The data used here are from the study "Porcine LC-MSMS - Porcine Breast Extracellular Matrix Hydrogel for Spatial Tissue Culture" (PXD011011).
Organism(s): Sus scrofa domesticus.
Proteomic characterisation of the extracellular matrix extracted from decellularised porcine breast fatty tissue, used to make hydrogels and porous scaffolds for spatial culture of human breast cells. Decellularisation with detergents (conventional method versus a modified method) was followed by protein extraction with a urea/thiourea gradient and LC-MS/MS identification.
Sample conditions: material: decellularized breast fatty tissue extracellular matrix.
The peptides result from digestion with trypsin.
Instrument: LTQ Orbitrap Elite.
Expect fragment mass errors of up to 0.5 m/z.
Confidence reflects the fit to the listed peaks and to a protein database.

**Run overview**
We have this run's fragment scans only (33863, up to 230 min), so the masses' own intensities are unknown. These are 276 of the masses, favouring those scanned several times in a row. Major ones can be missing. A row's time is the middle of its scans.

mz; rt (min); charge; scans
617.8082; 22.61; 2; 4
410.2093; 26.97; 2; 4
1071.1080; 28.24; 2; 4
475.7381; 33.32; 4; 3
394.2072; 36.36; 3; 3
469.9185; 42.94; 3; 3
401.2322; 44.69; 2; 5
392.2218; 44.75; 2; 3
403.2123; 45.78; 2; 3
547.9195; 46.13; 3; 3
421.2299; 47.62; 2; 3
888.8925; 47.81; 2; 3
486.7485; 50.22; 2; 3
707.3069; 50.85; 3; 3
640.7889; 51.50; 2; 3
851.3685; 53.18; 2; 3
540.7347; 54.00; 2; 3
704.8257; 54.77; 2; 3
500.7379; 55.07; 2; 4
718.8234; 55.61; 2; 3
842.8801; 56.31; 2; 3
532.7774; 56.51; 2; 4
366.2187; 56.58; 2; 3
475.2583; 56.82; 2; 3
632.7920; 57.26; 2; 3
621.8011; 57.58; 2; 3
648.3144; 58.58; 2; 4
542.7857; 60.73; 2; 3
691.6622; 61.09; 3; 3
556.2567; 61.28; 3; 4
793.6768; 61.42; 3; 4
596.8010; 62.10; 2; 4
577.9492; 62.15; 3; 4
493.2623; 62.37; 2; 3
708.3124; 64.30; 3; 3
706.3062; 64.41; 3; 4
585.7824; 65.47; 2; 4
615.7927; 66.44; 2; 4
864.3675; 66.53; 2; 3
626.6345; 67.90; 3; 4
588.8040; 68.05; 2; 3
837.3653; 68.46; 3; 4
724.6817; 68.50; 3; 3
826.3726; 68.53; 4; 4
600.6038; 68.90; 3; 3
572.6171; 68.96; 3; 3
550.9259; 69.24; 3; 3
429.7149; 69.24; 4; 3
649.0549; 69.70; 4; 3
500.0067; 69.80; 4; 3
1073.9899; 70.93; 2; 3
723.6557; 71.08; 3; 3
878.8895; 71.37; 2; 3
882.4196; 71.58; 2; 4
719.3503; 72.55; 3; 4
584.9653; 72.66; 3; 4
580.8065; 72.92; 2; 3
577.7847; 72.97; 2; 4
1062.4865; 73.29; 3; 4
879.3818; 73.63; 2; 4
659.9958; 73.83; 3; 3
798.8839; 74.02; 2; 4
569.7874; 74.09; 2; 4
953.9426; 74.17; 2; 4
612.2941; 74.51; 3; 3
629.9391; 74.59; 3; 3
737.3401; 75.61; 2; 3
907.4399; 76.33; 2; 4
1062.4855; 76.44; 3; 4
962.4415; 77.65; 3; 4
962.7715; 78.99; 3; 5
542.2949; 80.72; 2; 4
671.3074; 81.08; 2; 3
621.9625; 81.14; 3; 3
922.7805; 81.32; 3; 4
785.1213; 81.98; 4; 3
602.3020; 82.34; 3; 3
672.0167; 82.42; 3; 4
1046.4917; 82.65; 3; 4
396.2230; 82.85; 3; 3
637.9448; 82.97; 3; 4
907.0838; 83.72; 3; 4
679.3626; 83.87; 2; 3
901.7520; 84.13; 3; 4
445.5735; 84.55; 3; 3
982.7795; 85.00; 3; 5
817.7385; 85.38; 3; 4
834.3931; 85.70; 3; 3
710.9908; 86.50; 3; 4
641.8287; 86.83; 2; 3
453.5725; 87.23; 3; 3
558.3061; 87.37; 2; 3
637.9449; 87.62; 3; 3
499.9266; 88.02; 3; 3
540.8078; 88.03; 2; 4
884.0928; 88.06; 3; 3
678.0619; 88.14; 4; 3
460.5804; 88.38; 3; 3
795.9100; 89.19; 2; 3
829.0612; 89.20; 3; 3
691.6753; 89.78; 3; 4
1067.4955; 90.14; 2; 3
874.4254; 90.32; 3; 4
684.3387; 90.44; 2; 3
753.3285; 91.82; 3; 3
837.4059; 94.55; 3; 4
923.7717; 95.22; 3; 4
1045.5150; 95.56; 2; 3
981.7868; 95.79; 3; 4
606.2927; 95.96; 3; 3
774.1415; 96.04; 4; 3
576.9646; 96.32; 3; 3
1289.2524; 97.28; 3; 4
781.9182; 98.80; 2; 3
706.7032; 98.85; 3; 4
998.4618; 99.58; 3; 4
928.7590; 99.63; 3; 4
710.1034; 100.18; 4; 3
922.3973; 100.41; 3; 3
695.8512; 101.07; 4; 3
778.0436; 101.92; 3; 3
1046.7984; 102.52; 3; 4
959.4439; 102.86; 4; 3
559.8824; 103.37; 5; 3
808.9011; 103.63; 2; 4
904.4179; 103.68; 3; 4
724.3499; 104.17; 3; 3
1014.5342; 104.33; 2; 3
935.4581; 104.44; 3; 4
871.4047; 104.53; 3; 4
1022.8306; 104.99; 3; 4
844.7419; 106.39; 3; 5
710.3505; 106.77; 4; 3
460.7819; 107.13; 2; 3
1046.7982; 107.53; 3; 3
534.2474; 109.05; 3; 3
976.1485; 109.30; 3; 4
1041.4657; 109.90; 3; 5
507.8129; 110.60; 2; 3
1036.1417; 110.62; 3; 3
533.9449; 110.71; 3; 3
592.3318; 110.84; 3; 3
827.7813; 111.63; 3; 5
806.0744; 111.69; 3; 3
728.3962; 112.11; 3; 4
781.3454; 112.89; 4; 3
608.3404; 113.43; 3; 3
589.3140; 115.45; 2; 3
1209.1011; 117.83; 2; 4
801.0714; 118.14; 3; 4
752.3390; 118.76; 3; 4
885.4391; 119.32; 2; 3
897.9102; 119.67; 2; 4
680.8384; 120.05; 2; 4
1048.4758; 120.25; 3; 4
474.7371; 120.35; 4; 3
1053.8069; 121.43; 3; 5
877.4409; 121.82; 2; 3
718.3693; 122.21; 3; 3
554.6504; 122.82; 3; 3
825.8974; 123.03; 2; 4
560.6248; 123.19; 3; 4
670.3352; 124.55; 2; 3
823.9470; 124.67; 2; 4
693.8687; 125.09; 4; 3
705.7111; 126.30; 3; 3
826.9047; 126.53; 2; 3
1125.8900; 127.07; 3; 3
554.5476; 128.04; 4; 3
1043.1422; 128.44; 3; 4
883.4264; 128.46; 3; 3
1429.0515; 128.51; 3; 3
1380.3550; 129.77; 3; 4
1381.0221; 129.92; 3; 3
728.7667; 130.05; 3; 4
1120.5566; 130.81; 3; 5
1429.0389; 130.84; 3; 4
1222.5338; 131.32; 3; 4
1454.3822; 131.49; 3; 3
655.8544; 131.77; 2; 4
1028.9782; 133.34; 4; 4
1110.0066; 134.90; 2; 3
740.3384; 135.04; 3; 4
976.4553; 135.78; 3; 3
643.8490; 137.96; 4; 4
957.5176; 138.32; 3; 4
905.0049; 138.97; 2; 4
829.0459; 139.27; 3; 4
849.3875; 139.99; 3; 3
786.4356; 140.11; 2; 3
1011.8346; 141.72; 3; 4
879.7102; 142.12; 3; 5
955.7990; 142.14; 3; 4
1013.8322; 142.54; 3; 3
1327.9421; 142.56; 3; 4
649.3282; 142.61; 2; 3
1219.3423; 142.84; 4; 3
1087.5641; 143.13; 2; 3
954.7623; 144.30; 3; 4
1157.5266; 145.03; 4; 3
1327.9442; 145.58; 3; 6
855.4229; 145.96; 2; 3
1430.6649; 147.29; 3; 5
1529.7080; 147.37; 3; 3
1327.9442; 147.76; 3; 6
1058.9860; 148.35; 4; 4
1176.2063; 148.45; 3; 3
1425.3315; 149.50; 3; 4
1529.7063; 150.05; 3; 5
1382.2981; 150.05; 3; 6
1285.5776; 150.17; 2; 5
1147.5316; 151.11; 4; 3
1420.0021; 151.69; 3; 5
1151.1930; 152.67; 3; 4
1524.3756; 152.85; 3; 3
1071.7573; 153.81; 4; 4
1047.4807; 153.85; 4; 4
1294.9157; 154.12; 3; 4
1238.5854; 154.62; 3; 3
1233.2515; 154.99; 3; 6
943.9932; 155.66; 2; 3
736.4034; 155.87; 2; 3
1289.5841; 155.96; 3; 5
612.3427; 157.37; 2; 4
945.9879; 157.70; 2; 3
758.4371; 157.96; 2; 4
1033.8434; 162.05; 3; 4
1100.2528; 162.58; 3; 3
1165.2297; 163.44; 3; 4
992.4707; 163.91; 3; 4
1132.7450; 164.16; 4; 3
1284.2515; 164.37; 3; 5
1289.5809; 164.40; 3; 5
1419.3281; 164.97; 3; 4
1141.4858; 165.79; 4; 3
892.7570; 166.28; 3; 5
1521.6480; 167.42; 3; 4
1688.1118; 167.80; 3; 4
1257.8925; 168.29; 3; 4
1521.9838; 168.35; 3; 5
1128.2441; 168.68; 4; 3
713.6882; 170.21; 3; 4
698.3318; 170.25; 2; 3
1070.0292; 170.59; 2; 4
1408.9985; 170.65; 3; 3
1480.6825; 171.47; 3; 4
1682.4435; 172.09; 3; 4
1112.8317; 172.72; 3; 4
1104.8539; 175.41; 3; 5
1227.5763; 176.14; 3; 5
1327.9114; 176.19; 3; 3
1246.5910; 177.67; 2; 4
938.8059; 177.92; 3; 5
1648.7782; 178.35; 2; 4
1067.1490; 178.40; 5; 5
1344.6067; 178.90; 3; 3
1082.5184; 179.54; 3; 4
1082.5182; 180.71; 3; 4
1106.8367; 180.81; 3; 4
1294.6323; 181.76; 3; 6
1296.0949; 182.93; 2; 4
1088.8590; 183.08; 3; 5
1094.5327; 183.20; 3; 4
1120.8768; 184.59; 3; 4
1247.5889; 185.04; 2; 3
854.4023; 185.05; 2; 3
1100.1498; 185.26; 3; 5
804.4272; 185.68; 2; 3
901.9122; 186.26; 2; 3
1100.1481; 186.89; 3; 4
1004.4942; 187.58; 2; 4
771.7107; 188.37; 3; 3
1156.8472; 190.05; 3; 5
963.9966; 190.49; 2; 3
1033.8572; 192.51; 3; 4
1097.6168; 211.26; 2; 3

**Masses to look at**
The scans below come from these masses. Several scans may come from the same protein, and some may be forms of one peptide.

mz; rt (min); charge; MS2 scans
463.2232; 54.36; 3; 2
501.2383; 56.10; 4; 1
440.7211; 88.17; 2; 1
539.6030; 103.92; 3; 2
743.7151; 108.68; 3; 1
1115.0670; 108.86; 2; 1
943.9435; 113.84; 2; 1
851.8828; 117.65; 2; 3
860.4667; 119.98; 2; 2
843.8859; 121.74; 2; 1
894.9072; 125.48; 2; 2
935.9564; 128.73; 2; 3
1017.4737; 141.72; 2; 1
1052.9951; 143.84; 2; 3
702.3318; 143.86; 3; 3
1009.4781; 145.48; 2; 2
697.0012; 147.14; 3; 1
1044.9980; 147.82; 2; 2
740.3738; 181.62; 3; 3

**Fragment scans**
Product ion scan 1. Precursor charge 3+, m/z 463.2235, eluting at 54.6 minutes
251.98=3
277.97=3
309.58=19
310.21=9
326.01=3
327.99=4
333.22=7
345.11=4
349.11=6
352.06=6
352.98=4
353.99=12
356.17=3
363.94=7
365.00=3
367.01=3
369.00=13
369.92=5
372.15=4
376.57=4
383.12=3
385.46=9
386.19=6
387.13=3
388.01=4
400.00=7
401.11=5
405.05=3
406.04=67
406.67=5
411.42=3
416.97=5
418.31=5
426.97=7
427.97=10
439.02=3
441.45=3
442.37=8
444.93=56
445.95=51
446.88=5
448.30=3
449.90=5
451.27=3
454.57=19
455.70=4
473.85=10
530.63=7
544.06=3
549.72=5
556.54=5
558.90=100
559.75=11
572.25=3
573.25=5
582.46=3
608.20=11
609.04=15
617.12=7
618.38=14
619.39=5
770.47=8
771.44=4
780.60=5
Hits: {"GDVGIRGDP(ox)GDTGR": "70%", "other": "30%"}
Source protein: Collagen alpha-3(VI) chain (COL6A3, A0A8D1N6W3), if the peptide is right
Assigned peaks:
333.22: y3
448.30: y4
618.38: y6
473.85: y9++
353.99: y10+++
558.90: y11++
608.20: y12++
406.04: y12+++
770.47: b8
619.39: y6 M+1
771.44: b8 M+1

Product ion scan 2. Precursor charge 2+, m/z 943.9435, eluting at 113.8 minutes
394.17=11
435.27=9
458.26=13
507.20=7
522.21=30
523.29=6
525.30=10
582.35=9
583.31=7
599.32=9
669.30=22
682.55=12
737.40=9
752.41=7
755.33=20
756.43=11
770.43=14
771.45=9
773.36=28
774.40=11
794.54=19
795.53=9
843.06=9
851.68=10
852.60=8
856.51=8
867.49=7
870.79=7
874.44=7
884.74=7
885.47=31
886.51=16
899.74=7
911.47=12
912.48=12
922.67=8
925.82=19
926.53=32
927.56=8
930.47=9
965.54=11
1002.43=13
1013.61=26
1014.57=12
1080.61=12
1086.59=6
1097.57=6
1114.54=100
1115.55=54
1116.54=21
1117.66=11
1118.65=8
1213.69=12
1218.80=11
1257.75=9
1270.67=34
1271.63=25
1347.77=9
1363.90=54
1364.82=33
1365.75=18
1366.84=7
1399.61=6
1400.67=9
Hits: {"ALDTSEGVTQDTFSLM(ox)R": "99%"}
Source protein: Collagen alpha-3(VI) chain (COL6A3, A0A8D1N6W3)
Assigned peaks:
435.27: y3
522.21: y4
669.30: y5
770.43: y6
885.47: y7
1013.61: y8
507.20: y8++
1114.54: y9
1213.69: y10
1270.67: y11
1399.61: y12
794.54: y14++
773.36: b8
874.44: b9
1002.43: b10
752.41: y6-H2O
867.49: y7-H2O
1097.57: y9-NH3
599.32: b6-H2O
755.33: b8-H2O
856.51: b9-H2O
1347.77: b13-H2O
523.29: y4 M+1
756.43: b8-H2O M+1
774.40: b8 M+1
886.51: y7 M+1
1014.57: y8 M+1
1115.55: y9 M+1
1271.63: y11 M+1

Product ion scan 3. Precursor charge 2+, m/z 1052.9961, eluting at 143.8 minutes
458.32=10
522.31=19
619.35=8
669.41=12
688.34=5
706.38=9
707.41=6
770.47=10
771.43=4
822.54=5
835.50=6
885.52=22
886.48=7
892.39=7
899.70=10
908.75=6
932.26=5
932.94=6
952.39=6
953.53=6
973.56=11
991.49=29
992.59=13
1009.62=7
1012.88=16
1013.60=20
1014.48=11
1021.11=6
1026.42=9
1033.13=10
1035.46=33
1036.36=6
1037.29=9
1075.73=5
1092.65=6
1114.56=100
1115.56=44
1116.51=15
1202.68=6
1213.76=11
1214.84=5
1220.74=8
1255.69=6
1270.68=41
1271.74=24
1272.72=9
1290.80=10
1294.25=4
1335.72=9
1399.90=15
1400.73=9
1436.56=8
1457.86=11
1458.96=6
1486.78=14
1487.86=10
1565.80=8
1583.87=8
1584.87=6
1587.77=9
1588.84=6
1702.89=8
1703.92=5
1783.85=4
Against scan 2, the neutral mass is about 218.11 Da heavier. Recurring here: scan 2's y5, y6, y7, y8, y9, y10, y11 and y12. Moved by the same mass: that scan's b8 to 991.49 (b10 here), b9 to 1092.65 (b11 here), b10 to 1220.74 (b12 here).
Hits: {"AFALDTSEGVTQDTFSLM(ox)R": "99%"}
Source protein: Collagen alpha-3(VI) chain (COL6A3, A0A8D1N6W3)
Assigned peaks:
522.31: y4
669.41: y5
770.47: y6
885.52: y7
1013.60: y8
1114.56: y9
1213.76: y10
1270.68: y11
1399.90: y12
1486.78: y13
1587.77: y14
1702.89: y15
908.75: y16++
619.35: b6
706.38: b7
835.50: b8
892.39: b9
991.49: b10
1092.65: b11
1220.74: b12
1335.72: b13
1583.87: b15
1783.85: b17
899.70: y16-H2O++
688.34: b7-H2O
973.56: b10-H2O
1202.68: b12-H2O
1565.80: b15-H2O
771.43: y6 M+1
886.48: y7 M+1
992.59: b10 M+1
1014.48: y8 M+1
1115.56: y9 M+1
1214.84: y10 M+1
1271.74: y11 M+1
1400.73: y12 M+1
1487.86: y13 M+1
1584.87: b15 M+1
1588.84: y14 M+1
1703.92: y15 M+1

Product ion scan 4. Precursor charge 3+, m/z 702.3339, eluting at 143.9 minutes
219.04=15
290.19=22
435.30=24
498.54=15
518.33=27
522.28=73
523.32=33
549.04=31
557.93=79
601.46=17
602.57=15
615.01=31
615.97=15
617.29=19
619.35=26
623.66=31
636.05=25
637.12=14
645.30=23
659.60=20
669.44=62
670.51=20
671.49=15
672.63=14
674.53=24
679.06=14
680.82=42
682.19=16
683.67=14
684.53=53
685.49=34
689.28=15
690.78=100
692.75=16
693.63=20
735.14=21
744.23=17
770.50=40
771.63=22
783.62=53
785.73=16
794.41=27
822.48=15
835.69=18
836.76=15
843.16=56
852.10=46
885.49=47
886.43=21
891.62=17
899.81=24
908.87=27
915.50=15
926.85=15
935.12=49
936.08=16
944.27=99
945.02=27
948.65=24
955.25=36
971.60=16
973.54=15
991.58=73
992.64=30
The same neutral mass as scan 3, at another charge and at about the same time. The peaks in common include scan 3's b6, b10, y4, y5, y6 and y7.
Hits: {"AFALDTSEGVTQDTFSLM(ox)R": "99%"}
Source protein: Collagen alpha-3(VI) chain (COL6A3, A0A8D1N6W3)
Assigned peaks:
435.30: y3
522.28: y4
669.44: y5
770.50: y6
885.49: y7
557.93: y9++
636.05: y11++
744.23: y13++
794.41: y14++
852.10: y15++
944.27: y17++
290.19: b3
518.33: b5
619.35: b6
991.58: b10
973.54: b10-H2O
659.60: b13-H2O++
783.62: b15-H2O++
523.32: y4 M+1
670.51: y5 M+1
771.63: y6 M+1
886.43: y7 M+1
992.64: b10 M+1

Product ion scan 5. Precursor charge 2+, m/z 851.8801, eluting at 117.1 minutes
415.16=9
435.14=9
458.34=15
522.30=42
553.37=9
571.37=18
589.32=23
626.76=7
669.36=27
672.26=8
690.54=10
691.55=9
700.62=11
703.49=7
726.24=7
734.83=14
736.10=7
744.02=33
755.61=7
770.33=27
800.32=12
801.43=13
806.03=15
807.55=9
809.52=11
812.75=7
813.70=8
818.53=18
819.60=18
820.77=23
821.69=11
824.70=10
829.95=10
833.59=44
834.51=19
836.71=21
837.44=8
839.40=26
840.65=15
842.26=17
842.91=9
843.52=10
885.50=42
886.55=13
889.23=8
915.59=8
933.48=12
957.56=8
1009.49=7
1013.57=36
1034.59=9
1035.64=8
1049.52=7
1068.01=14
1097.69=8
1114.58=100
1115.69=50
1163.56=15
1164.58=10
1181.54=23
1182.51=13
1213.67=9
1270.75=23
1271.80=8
Compared with scan 2, the neutral mass is about 184.13 Da lighter. Recurring here: that scan's y4, y5, y6, y7, y8, y9, y10 and y11. Moved by the same mass: scan 2's b8 to 589.32 (b6 here), b10 to 818.53 (b8 here).
Hits: {"DTSEGVTQDTFSLM(ox)R": "99%"}
Source protein: Collagen alpha-3(VI) chain (COL6A3, A0A8D1N6W3)
Assigned peaks:
522.30: y4
669.36: y5
770.33: y6
885.50: y7
1013.57: y8
1114.58: y9
1213.67: y10
1270.75: y11
700.62: y12++
744.02: y13++
589.32: b6
818.53: b8
933.48: b9
1034.59: b10
1181.54: b11
1097.69: y9-NH3
415.16: b4-H2O
571.37: b6-H2O
672.26: b7-H2O
800.32: b8-H2O
801.43: b8-NH3
915.59: b9-H2O
1163.56: b11-H2O
842.91: precursor-H2O++
886.55: y7 M+1
1115.69: y9 M+1
1164.58: b11-H2O M+1
1182.51: b11 M+1
1271.80: y11 M+1

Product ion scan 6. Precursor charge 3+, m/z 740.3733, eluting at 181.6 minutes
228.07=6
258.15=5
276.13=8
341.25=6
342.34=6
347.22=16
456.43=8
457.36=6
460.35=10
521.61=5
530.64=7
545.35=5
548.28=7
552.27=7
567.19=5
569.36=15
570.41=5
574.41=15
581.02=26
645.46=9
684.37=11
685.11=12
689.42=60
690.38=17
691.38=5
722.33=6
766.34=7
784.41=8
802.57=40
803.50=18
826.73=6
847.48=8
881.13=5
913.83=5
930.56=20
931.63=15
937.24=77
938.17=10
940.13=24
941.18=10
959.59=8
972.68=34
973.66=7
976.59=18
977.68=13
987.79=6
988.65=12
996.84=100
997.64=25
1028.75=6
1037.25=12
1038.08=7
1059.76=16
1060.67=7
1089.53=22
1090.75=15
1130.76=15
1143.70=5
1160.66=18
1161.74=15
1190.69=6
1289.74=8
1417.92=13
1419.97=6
Hits: {"NLLDLDYELAEQLDNIAEK": "99%"}
Source protein: Collagen alpha-3(VI) chain (COL6A3, A0A8D1N6W3)
Assigned peaks:
276.13: y2
347.22: y3
460.35: y4
574.41: y5
689.42: y6
802.57: y7
930.56: y8
1059.76: y9
530.64: y9++
1130.76: y10
940.13: y16++
996.84: y17++
228.07: b2
341.25: b3
456.43: b4
569.36: b5
684.37: b6
847.48: b7
976.59: b8
1089.53: b9
545.35: b9++
1160.66: b10
581.02: b10++
1289.74: b11
645.46: b11++
1417.92: b12
937.24: b16++
972.68: b17++
1037.25: b18++
258.15: y2-H2O
784.41: y7-H2O
959.59: b8-NH3
1143.70: b10-NH3
570.41: b5 M+1
690.38: y6 M+1
803.50: y7 M+1
931.63: y8 M+1
977.68: b8 M+1
1060.67: y9 M+1
1161.74: b10 M+1

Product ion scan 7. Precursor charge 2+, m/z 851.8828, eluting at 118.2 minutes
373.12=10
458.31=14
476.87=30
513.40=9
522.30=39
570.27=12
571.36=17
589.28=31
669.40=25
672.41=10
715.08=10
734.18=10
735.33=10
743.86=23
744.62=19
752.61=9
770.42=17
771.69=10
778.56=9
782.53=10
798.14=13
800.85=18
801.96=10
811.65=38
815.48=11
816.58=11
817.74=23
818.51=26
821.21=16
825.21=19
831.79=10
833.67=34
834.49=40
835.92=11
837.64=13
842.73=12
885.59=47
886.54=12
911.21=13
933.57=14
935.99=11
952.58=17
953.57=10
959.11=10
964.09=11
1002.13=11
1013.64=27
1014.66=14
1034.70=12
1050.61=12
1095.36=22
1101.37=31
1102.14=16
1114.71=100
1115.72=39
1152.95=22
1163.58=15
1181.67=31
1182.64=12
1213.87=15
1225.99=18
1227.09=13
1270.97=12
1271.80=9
The same precursor as scan 5. Shared peaks include that scan's b11, y4, y5, y6, y7, y8, y9 and y10.
Hits: {"DTSEGVTQDTFSLM(ox)R": "99%"}
Source protein: Collagen alpha-3(VI) chain (COL6A3, A0A8D1N6W3)
Assigned peaks:
522.30: y4
669.40: y5
770.42: y6
885.59: y7
1013.64: y8
1114.71: y9
1213.87: y10
589.28: b6
818.51: b8
933.57: b9
1034.70: b10
1181.67: b11
752.61: y6-H2O
571.36: b6-H2O
672.41: b7-H2O
1163.58: b11-H2O
886.54: y7 M+1
1014.66: y8 M+1
1115.72: y9 M+1
1182.64: b11 M+1

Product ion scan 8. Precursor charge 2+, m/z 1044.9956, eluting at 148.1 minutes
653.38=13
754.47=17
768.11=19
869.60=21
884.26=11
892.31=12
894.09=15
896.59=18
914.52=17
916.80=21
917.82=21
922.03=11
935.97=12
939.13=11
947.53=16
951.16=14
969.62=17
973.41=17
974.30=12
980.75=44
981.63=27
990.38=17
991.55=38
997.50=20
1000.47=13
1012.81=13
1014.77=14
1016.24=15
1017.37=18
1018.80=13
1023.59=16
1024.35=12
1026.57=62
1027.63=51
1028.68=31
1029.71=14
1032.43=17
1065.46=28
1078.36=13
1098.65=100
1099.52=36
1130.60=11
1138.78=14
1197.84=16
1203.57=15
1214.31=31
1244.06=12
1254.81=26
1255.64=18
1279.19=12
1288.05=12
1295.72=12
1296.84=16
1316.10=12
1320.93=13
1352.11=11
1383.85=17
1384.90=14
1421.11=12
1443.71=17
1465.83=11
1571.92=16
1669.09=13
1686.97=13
Compared with scan 3, this peptide measures about 16.00 Da lighter. The peaks in common include scan 3's b10. Shifted by that mass: that scan's y5 to 653.38, y6 to 754.47, y7 to 869.60, y8 to 997.50, y9 to 1098.65.
Hits: {"AFALDTSEGVTQDTFSLMR": "99%"}
Source protein: Collagen alpha-3(VI) chain (COL6A3, A0A8D1N6W3)
Assigned peaks:
653.38: y5
754.47: y6
869.60: y7
997.50: y8
1098.65: y9
1197.84: y10
1254.81: y11
1383.85: y12
1571.92: y14
1686.97: y15
991.55: b10
1203.57: b12-NH3
1099.52: y9 M+1
1255.64: y11 M+1
1384.90: y12 M+1

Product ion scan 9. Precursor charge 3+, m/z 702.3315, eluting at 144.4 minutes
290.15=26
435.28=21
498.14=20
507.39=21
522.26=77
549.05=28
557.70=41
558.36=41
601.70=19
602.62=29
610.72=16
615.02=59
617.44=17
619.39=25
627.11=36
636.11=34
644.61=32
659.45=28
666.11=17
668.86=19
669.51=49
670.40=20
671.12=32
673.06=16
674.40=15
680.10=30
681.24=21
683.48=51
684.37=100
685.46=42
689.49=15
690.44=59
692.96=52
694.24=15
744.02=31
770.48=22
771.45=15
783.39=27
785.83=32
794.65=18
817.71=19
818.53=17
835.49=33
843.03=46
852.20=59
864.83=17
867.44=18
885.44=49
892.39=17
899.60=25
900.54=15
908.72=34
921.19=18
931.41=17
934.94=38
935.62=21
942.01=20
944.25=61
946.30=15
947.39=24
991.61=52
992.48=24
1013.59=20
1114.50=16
Same neutral mass as scan 3, in a different charge state. Recurring here: scan 3's b10, y4, y5, y6, y7, y8, y9 and y16++.
Hits: {"AFALDTSEGVTQDTFSLM(ox)R": "99%"}
Source protein: Collagen alpha-3(VI) chain (COL6A3, A0A8D1N6W3)
Assigned peaks:
435.28: y3
522.26: y4
669.51: y5
770.48: y6
885.44: y7
1013.59: y8
507.39: y8++
1114.50: y9
557.70: y9++
636.11: y11++
744.02: y13++
794.65: y14++
852.20: y15++
908.72: y16++
944.25: y17++
290.15: b3
619.39: b6
835.49: b8
991.61: b10
867.44: y7-H2O
659.45: b13-H2O++
892.39: b9 or b17++
670.40: y5 M+1
992.48: b10 M+1

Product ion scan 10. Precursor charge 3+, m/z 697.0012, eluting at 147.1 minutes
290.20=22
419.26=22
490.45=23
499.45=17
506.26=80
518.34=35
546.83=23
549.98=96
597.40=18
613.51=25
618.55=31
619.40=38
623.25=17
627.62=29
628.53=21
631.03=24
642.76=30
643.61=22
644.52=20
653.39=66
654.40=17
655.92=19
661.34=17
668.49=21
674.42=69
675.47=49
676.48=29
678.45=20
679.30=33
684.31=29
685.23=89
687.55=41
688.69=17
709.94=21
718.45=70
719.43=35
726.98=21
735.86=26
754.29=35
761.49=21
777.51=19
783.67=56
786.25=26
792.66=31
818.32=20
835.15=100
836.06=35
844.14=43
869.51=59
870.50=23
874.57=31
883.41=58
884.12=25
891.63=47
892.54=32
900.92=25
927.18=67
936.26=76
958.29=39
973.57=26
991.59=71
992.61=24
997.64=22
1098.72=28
Same neutral mass as scan 8, in a different charge state. Shared peaks include scan 8's b10, y5, y7, y8 and y9.
Hits: {"AFALDTSEGVTQDTFSLMR": "99%"}
Source protein: Collagen alpha-3(VI) chain (COL6A3, A0A8D1N6W3)
Assigned peaks:
419.26: y3
506.26: y4
653.39: y5
869.51: y7
997.64: y8
499.45: y8++
1098.72: y9
549.98: y9++
735.86: y13++
844.14: y15++
900.92: y16++
936.26: y17++
290.20: b3
518.34: b5
619.40: b6
991.59: b10
546.83: b11++
668.49: b13++
792.66: b15++
958.29: b18++
726.98: y13-H2O++
777.51: y14-H2O++
973.57: b10-H2O
709.94: b14-H2O++
783.67: b15-H2O++
678.45: a7
654.40: y5 M+1
870.50: y7 M+1
992.61: b10 M+1

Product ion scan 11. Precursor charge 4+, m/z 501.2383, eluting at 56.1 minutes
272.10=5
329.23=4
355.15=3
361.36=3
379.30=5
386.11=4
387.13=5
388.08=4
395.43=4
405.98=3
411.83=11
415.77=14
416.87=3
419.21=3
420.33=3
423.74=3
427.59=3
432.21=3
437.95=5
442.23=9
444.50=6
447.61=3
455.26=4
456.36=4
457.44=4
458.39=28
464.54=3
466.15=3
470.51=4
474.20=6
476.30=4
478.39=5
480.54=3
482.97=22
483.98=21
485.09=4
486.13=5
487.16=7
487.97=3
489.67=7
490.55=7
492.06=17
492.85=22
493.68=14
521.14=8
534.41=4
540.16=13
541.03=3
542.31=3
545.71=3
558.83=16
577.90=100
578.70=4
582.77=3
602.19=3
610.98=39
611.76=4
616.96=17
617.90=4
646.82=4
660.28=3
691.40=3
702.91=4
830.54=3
Hits: {"GDVGIRGDP(ox)GDTGRDSQQR": "70%", "other": "30%"}
Source protein: Collagen alpha-3(VI) chain (COL6A3, A0A8D1N6W3), if the peptide is right
Assigned peaks:
616.96: y11++
411.83: y11+++
558.83: y15+++
577.90: y16+++
610.98: y17+++
272.10: b3
329.23: b4
442.23: b5 or b9++

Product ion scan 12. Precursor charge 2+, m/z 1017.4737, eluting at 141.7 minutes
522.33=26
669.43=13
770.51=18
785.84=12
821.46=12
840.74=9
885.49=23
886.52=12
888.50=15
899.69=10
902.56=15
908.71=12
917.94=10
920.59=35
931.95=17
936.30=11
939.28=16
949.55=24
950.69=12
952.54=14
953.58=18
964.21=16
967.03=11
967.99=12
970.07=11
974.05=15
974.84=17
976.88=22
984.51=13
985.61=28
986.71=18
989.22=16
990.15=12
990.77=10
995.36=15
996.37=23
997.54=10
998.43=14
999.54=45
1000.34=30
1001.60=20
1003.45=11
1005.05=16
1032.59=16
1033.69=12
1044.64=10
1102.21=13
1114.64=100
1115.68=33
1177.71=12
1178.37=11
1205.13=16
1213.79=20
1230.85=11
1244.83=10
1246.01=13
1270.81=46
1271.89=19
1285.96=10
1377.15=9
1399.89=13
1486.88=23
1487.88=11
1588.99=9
Relative to scan 9, this peptide measures about 71.04 Da lighter. The peaks in common include that scan's y4, y5, y6, y7, y9 and y16++. Moved by the same mass: that scan's b10 to 920.59 (b9 here).
Hits: {"FALDTSEGVTQDTFSLM(ox)R": "99%"}
Source protein: Collagen alpha-3(VI) chain (COL6A3, A0A8D1N6W3)
Assigned peaks:
522.33: y4
669.43: y5
770.51: y6
885.49: y7
1114.64: y9
1213.79: y10
1270.81: y11
1399.89: y12
1486.88: y13
908.71: y16++
821.46: b8
920.59: b9
902.56: b9-H2O
886.52: y7 M+1
1115.68: y9 M+1
1271.89: y11 M+1
1487.88: y13 M+1

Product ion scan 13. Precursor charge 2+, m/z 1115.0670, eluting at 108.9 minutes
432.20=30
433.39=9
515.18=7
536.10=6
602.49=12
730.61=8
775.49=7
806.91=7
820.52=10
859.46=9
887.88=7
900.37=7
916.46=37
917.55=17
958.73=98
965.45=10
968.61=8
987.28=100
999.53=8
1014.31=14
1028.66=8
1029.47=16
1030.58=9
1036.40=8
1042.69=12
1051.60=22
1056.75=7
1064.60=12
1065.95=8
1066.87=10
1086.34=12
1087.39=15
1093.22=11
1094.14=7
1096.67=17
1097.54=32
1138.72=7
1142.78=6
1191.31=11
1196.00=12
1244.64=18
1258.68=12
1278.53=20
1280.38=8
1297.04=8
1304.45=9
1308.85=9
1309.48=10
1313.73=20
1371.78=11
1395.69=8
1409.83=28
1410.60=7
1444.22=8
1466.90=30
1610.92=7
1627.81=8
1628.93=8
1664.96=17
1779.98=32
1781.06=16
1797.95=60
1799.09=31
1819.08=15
Hits: {"GAQGPPGPTGPP(ox)GLIGEQGIP(ox)GSR": "70%", "other": "30%"}
Source protein: Collagen alpha-3(VI) chain (COL6A3, A0A8D1N6W3), if the peptide is right
Assigned peaks:
432.20: y4
602.49: y6
730.61: y7
859.46: y8
916.46: y9
1029.47: y10
1142.78: y11
1409.83: y14
1466.90: y15
1664.96: y17
1819.08: y19
958.73: y20++
987.28: y21++
820.52: b10
1087.39: b13
1313.73: b15
1627.81: b18
1797.95: b20
775.49: y16-H2O++
900.37: b11-NH3
1610.92: b18-NH3
1779.98: b20-H2O
433.39: y4 M+1
1628.93: b18 M+1
1781.06: b20-H2O M+1
1799.09: b20 M+1

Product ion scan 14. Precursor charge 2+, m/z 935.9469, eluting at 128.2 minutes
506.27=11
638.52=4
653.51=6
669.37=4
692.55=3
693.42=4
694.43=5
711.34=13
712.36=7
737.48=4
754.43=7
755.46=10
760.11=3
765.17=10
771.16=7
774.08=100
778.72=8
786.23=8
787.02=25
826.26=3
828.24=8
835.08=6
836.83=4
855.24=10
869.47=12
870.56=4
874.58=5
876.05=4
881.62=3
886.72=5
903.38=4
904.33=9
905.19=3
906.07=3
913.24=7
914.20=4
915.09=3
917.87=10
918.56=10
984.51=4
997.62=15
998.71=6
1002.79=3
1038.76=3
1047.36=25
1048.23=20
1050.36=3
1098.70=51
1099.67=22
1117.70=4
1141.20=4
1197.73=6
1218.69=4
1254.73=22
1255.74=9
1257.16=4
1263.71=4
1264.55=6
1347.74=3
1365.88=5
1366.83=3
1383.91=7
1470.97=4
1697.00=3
Relative to scan 2, this peptide measures about 15.99 Da lighter. Recurring here: scan 2's b9. Shifted by that mass: scan 2's y4 to 506.27, y5 to 653.51, y6 to 754.43, y7 to 869.47, y8 to 997.62.
Hits: {"ALDTSEGVTQDTFSLMR": "99%"}
Source protein: Collagen alpha-3(VI) chain (COL6A3, A0A8D1N6W3)
Assigned peaks:
506.27: y4
653.51: y5
754.43: y6
869.47: y7
997.62: y8
1098.70: y9
1197.73: y10
1254.73: y11
1383.91: y12
692.55: y12++
874.58: b9
1117.70: b11
1218.69: b12
1697.00: b16
737.48: y6-NH3
755.46: b8-H2O
984.51: b10-H2O
1347.74: b13-H2O
870.56: y7 M+1
998.71: y8 M+1
1099.67: y9 M+1
1255.74: y11 M+1

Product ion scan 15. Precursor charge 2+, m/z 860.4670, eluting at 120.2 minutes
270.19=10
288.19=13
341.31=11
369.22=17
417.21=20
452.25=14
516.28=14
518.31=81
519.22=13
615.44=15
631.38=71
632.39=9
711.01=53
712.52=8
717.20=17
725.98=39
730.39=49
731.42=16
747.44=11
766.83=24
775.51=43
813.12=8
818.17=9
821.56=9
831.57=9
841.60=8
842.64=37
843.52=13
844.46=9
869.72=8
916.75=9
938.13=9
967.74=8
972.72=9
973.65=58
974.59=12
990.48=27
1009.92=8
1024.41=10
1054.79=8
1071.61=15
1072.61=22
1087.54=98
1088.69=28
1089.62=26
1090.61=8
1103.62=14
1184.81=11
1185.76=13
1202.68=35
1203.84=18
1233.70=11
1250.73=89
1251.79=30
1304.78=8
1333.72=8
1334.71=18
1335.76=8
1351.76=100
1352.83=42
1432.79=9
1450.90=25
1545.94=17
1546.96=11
Hits: {"VAVVTYNNEVITEIR": "99%"}
Source protein: Collagen alpha-3(VI) chain (COL6A3, A0A8D1N6W3)
Assigned peaks:
288.19: y2
417.21: y3
518.31: y4
631.38: y5
730.39: y6
973.65: y8
1087.54: y9
1250.73: y10
1351.76: y11
1450.90: y12
725.98: y12++
775.51: y13++
270.19: b3
369.22: b4
747.44: b7
990.48: b9
1202.68: b11
1432.79: b13
1545.94: b14
712.52: y6-H2O
841.60: y7-H2O
1233.70: y10-NH3
1333.72: y11-H2O
1334.71: y11-NH3
452.25: b5-H2O
615.44: b6-H2O
1071.61: b10-H2O
1072.61: b10-NH3
1185.76: b11-NH3
341.31: a4
519.22: y4 M+1
632.39: y5 M+1
731.42: y6 M+1
974.59: y8 M+1
1088.69: y9 M+1
1203.84: b11 M+1
1251.79: y10 M+1
1335.76: y11-NH3 M+1
1352.83: y11 M+1
1546.96: b14 M+1

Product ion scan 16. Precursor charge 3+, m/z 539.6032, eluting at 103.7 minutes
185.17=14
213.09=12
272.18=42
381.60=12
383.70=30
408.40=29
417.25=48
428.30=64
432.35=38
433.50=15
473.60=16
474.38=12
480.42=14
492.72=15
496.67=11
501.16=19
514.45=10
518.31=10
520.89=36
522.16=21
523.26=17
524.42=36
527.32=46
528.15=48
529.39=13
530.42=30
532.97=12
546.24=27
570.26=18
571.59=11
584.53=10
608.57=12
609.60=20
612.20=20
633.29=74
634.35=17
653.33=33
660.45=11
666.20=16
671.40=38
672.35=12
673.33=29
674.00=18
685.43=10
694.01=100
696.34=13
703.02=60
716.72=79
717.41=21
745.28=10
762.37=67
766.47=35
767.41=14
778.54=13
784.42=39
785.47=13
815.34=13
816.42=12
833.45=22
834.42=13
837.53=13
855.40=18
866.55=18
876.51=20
Hits: {"IVDELTIAESNC(cam)PR": "99%"}
Source protein: Collagen alpha-3(VI) chain (COL6A3, A0A8D1N6W3)
Assigned peaks:
272.18: y2
432.35: y3
546.24: y4
633.29: y5
762.37: y6
833.45: y7
417.25: y7++
524.42: y9++
703.02: y12++
213.09: b2
570.26: b5
671.40: b6
784.42: b7
428.30: b8++
492.72: b9++
673.33: b12++
745.28: y6-NH3
653.33: b6-H2O
837.53: b8-H2O
527.32: b10-H2O++
185.17: a2
433.50: y3 M+1
634.35: y5 M+1
672.35: b6 M+1
785.47: b7 M+1
834.42: y7 M+1

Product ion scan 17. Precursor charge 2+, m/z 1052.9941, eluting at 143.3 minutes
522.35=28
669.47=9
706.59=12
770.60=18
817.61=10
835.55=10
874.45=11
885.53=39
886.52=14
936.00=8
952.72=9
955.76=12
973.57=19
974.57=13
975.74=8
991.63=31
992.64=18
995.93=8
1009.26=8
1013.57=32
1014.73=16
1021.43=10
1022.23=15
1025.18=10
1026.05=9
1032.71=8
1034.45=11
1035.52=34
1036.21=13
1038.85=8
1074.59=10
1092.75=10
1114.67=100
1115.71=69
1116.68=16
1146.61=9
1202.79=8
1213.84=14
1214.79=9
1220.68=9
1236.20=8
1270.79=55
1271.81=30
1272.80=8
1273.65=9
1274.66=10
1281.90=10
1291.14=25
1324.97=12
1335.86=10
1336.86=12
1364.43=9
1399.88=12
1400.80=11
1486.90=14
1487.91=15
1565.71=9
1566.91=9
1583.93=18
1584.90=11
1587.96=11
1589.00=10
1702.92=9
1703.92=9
The same neutral mass as scan 9, at another charge. The peaks in common include that scan's b8, b10, y4, y5, y6, y7, y8 and y9.
Hits: {"AFALDTSEGVTQDTFSLM(ox)R": "99%"}
Source protein: Collagen alpha-3(VI) chain (COL6A3, A0A8D1N6W3)
Assigned peaks:
522.35: y4
669.47: y5
770.60: y6
885.53: y7
1013.57: y8
1114.67: y9
1213.84: y10
1270.79: y11
1399.88: y12
1486.90: y13
1587.96: y14
1702.92: y15
706.59: b7
835.55: b8
991.63: b10
1092.75: b11
1220.68: b12
1335.86: b13
1583.93: b15
817.61: b8-H2O
874.45: b9-H2O
973.57: b10-H2O
1074.59: b11-H2O
1202.79: b12-H2O
886.52: y7 M+1
974.57: b10-H2O M+1
992.64: b10 M+1
1014.73: y8 M+1
1115.71: y9 M+1
1214.79: y10 M+1
1271.81: y11 M+1
1400.80: y12 M+1
1487.91: y13 M+1
1584.90: b15 M+1
1589.00: y14 M+1
1703.92: y15 M+1

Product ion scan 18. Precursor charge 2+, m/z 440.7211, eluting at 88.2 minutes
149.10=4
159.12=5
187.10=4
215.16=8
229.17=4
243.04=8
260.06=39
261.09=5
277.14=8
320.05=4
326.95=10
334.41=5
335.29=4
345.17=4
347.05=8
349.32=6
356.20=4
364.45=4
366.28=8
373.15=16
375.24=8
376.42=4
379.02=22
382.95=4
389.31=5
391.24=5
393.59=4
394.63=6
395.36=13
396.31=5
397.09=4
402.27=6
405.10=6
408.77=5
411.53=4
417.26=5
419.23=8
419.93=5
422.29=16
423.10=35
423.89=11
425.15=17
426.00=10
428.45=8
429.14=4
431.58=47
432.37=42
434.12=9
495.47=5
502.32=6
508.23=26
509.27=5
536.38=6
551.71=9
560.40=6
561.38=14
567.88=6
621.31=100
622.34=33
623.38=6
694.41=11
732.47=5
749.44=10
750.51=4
Hits: {"MQLEFGR": "95%"}
Source protein: Collagen alpha-3(VI) chain (COL6A3, A0A8D1N6W3)
Assigned peaks:
508.23: y4
621.31: y5
749.44: y6
260.06: b2
373.15: b3
502.32: b4
215.16: y2-NH3
366.28: y6-H2O++
243.04: b2-NH3
356.20: b3-NH3
345.17: a3
431.58: precursor-H2O++
509.27: y4 M+1
622.34: y5 M+1
750.51: y6 M+1

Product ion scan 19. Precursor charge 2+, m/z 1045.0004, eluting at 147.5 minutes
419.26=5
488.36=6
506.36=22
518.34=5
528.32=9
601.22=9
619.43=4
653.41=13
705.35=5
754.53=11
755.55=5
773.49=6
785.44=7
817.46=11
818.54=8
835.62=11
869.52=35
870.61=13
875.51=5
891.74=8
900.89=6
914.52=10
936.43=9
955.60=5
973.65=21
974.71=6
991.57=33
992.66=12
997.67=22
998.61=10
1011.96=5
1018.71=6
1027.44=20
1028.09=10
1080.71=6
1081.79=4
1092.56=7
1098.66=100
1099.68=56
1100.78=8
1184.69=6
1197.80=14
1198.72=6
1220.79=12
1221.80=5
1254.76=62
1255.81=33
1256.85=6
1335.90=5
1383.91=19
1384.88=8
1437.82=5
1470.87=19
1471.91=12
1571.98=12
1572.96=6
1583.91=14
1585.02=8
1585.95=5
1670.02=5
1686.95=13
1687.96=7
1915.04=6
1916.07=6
The same neutral mass as scan 10, in a different charge state and at about the same time. Recurring here: that scan's b10, y4, y5, y7, y8, y9, y16++ and y17++.
Hits: {"AFALDTSEGVTQDTFSLMR": "99%"}
Source protein: Collagen alpha-3(VI) chain (COL6A3, A0A8D1N6W3)
Assigned peaks:
506.36: y4
653.41: y5
754.53: y6
869.52: y7
997.67: y8
1098.66: y9
1197.80: y10
1254.76: y11
1383.91: y12
1470.87: y13
1571.98: y14
1686.95: y15
900.89: y16++
936.43: y17++
518.34: b5
619.43: b6
835.62: b8
991.57: b10
1092.56: b11
1220.79: b12
1335.90: b13
1583.91: b15
1915.04: b18
488.36: y4-H2O
1080.71: y9-H2O
1670.02: y15-NH3
891.74: y16-H2O++
817.46: b8-H2O
875.51: b9-NH3
973.65: b10-H2O
755.55: y6 M+1
870.61: y7 M+1
974.71: b10-H2O M+1
992.66: b10 M+1
998.61: y8 M+1
1081.79: y9-H2O M+1
1099.68: y9 M+1
1198.72: y10 M+1
1221.80: b12 M+1
1255.81: y11 M+1
1384.88: y12 M+1
1471.91: y13 M+1
1572.96: y14 M+1
1585.02: b15 M+1
1687.96: y15 M+1
1916.07: b18 M+1

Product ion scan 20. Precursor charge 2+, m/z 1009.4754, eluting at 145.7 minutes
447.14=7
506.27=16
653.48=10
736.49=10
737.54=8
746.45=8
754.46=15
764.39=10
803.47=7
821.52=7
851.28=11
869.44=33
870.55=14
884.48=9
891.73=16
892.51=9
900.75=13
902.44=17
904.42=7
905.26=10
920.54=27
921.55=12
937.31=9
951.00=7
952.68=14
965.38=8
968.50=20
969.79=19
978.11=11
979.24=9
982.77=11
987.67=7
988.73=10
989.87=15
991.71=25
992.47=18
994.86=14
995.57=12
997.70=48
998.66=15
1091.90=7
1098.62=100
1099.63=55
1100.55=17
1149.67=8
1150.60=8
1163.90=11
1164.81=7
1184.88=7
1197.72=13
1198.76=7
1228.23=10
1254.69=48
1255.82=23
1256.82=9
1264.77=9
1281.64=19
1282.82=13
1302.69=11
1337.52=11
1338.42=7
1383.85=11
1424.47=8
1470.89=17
Compared with scan 12, this peptide measures about 16.00 Da lighter. The peaks in common include scan 12's b8 and b9. Shifted by that mass: scan 12's y4 to 506.27, y5 to 653.48, y6 to 754.46, y7 to 869.44, y9 to 1098.62.
Hits: {"FALDTSEGVTQDTFSLMR": "99%"}
Source protein: Collagen alpha-3(VI) chain (COL6A3, A0A8D1N6W3)
Assigned peaks:
506.27: y4
653.48: y5
754.46: y6
869.44: y7
997.70: y8
1098.62: y9
1197.72: y10
1254.69: y11
1383.85: y12
1470.89: y13
900.75: y16++
764.39: b7
821.52: b8
920.54: b9
1149.67: b11
1264.77: b12
746.45: b7-H2O
803.47: b8-H2O
902.44: b9-H2O
736.49: y6-H2O or a7
870.55: y7 M+1
921.55: b9 M+1
998.66: y8 M+1
1099.63: y9 M+1
1198.76: y10 M+1
1255.82: y11 M+1

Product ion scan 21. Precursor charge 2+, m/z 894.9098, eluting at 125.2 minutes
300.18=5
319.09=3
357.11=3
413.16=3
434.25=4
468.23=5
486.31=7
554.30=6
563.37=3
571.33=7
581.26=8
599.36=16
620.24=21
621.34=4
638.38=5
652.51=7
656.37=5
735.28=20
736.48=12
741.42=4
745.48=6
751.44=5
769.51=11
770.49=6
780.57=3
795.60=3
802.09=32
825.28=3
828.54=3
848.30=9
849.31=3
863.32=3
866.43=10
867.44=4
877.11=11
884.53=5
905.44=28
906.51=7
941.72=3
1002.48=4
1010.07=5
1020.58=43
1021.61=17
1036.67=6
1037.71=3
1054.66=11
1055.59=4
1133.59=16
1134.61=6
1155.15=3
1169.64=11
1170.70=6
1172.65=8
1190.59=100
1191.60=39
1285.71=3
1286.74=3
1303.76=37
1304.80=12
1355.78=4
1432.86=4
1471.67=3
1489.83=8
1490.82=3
Hits: {"GELGEIGLDGLDGEDGDK": "99%"}
Source protein: Collagen alpha-3(VI) chain (COL6A3, A0A8D1N6W3)
Assigned peaks:
319.09: y3
434.25: y4
563.37: y5
620.24: y6
735.28: y7
848.30: y8
905.44: y9
1020.58: y10
1133.59: y11
1190.59: y12
1303.76: y13
652.51: y13++
1432.86: y14
1489.83: y15
745.48: y15++
802.09: y16++
300.18: b3
357.11: b4
486.31: b5
599.36: b6
656.37: b7
769.51: b8
884.53: b9
1054.66: b11
1169.64: b12
1355.78: b14
1002.48: y10-H2O
1172.65: y12-H2O
1285.71: y13-H2O
1471.67: y15-H2O
468.23: b5-H2O
581.26: b6-H2O
638.38: b7-H2O
751.44: b8-H2O
1036.67: b11-H2O
571.33: a6
741.42: a8
866.43: y17++ or b9-H2O
621.34: y6 M+1
770.49: b8 M+1
849.31: y8 M+1
906.51: y9 M+1
1021.61: y10 M+1
1037.71: b11-H2O M+1
1055.59: b11 M+1
1134.61: y11 M+1
1170.70: b12 M+1
1191.60: y12 M+1
1304.80: y13 M+1
1490.82: y15 M+1

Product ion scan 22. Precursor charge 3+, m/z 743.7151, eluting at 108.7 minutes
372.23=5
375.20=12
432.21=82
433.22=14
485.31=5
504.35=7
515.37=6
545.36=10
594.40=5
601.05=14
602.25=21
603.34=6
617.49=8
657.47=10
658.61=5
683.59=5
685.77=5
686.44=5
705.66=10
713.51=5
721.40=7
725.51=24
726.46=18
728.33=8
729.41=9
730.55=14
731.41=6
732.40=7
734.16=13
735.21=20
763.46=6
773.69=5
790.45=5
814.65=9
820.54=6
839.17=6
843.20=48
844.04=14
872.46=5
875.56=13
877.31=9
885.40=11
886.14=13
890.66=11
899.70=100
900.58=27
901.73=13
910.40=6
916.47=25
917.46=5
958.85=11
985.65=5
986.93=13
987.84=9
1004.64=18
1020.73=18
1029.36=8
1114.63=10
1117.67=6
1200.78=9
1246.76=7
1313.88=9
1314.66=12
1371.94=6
Hits: {"GAQGPPGPTGPP(ox)GLIGEQGIP(ox)GSR": "70%", "other": "30%"}
Source protein: Collagen alpha-3(VI) chain (COL6A3, A0A8D1N6W3), if the peptide is right
Assigned peaks:
432.21: y4
545.36: y5
602.25: y6
730.55: y7
916.47: y9
1029.36: y10
515.37: y10++
705.66: y14++
734.16: y15++
958.85: y20++
986.93: y21++
763.46: b9
820.54: b10
1200.78: b14
601.05: b14++
1313.88: b15
685.77: b16++
814.65: b18++
843.20: b19++
899.70: b20++
890.66: b20-H2O++
433.22: y4 M+1
603.34: y6 M+1
731.41: y7 M+1

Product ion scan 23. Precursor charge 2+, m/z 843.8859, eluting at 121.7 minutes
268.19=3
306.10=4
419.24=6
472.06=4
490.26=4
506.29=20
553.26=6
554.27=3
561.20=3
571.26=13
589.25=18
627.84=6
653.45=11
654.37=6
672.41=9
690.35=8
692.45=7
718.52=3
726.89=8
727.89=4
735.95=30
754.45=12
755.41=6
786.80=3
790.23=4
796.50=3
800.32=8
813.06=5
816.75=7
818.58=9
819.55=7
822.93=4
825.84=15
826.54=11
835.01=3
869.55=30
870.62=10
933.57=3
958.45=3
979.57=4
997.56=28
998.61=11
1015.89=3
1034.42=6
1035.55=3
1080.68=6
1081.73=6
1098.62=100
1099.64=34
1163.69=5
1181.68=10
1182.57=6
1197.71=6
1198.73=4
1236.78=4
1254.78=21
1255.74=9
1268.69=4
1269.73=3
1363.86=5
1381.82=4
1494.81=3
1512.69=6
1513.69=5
Relative to scan 5, this peptide measures about 15.99 Da lighter. Recurring here: scan 5's b6, b8, b9, b10 and b11. Moved by the same mass: scan 5's y4 to 506.29, y5 to 653.45, y6 to 754.45, y7 to 869.55, y8 to 997.56.
Hits: {"DTSEGVTQDTFSLMR": "99%"}
Source protein: Collagen alpha-3(VI) chain (COL6A3, A0A8D1N6W3)
Assigned peaks:
306.10: y2
419.24: y3
506.29: y4
653.45: y5
754.45: y6
869.55: y7
997.56: y8
1098.62: y9
1197.71: y10
1254.78: y11
627.84: y11++
692.45: y12++
735.95: y13++
490.26: b5
589.25: b6
690.35: b7
818.58: b8
933.57: b9
1034.42: b10
1181.68: b11
1268.69: b12
1381.82: b13
1512.69: b14
979.57: y8-H2O
1080.68: y9-H2O
1236.78: y11-H2O
726.89: y13-H2O++
571.26: b6-H2O
672.41: b7-H2O
800.32: b8-H2O
1163.69: b11-H2O
1494.81: b14-H2O
835.01: precursor-H2O++
654.37: y5 M+1
755.41: y6 M+1
870.62: y7 M+1
998.61: y8 M+1
1035.55: b10 M+1
1099.64: y9 M+1
1182.57: b11 M+1
1198.73: y10 M+1
1255.74: y11 M+1
1269.73: b12 M+1
1513.69: b14 M+1

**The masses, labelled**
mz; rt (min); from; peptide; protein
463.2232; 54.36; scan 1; GDVGIRGDP(ox)GDTGR (uncertain); COL6A3, if the peptide is right
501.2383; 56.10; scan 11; GDVGIRGDP(ox)GDTGRDSQQR (uncertain); COL6A3, if the peptide is right
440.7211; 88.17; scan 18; MQLEFGR; COL6A3
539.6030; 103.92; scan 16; IVDELTIAESNC(cam)PR; COL6A3
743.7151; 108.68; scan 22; GAQGPPGPTGPP(ox)GLIGEQGIP(ox)GSR (uncertain); COL6A3, if the peptide is right
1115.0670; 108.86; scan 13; GAQGPPGPTGPP(ox)GLIGEQGIP(ox)GSR (uncertain); COL6A3, if the peptide is right
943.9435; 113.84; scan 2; ALDTSEGVTQDTFSLM(ox)R; COL6A3
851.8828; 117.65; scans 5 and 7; DTSEGVTQDTFSLM(ox)R; COL6A3
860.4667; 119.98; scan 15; VAVVTYNNEVITEIR; COL6A3
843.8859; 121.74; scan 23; DTSEGVTQDTFSLMR; COL6A3
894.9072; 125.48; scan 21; GELGEIGLDGLDGEDGDK; COL6A3
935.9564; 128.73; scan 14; ALDTSEGVTQDTFSLMR; COL6A3
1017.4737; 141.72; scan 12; FALDTSEGVTQDTFSLM(ox)R; COL6A3
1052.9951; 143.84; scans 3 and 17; AFALDTSEGVTQDTFSLM(ox)R; COL6A3
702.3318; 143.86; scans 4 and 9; AFALDTSEGVTQDTFSLM(ox)R; COL6A3
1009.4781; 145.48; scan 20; FALDTSEGVTQDTFSLMR; COL6A3
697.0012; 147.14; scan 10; AFALDTSEGVTQDTFSLMR; COL6A3
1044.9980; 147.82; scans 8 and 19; AFALDTSEGVTQDTFSLMR; COL6A3
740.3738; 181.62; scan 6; NLLDLDYELAEQLDNIAEK; COL6A3

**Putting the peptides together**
- Scans 2, 3, 4, 5, 6, 7, 8, 9, 10, 12, 14, 15, 16, 17, 18, 19, 20, 21 and 23: 9 peptides of Collagen alpha-3(VI) chain (COL6A3, A0A8D1N6W3). These scans cover residues 1785-1791, 1802-1820, 1897-1914, 2197-2215, 2221-2234 and 2238-2252 of its 2917 residues. Scans 1, 11, 13 and 22 may belong here too.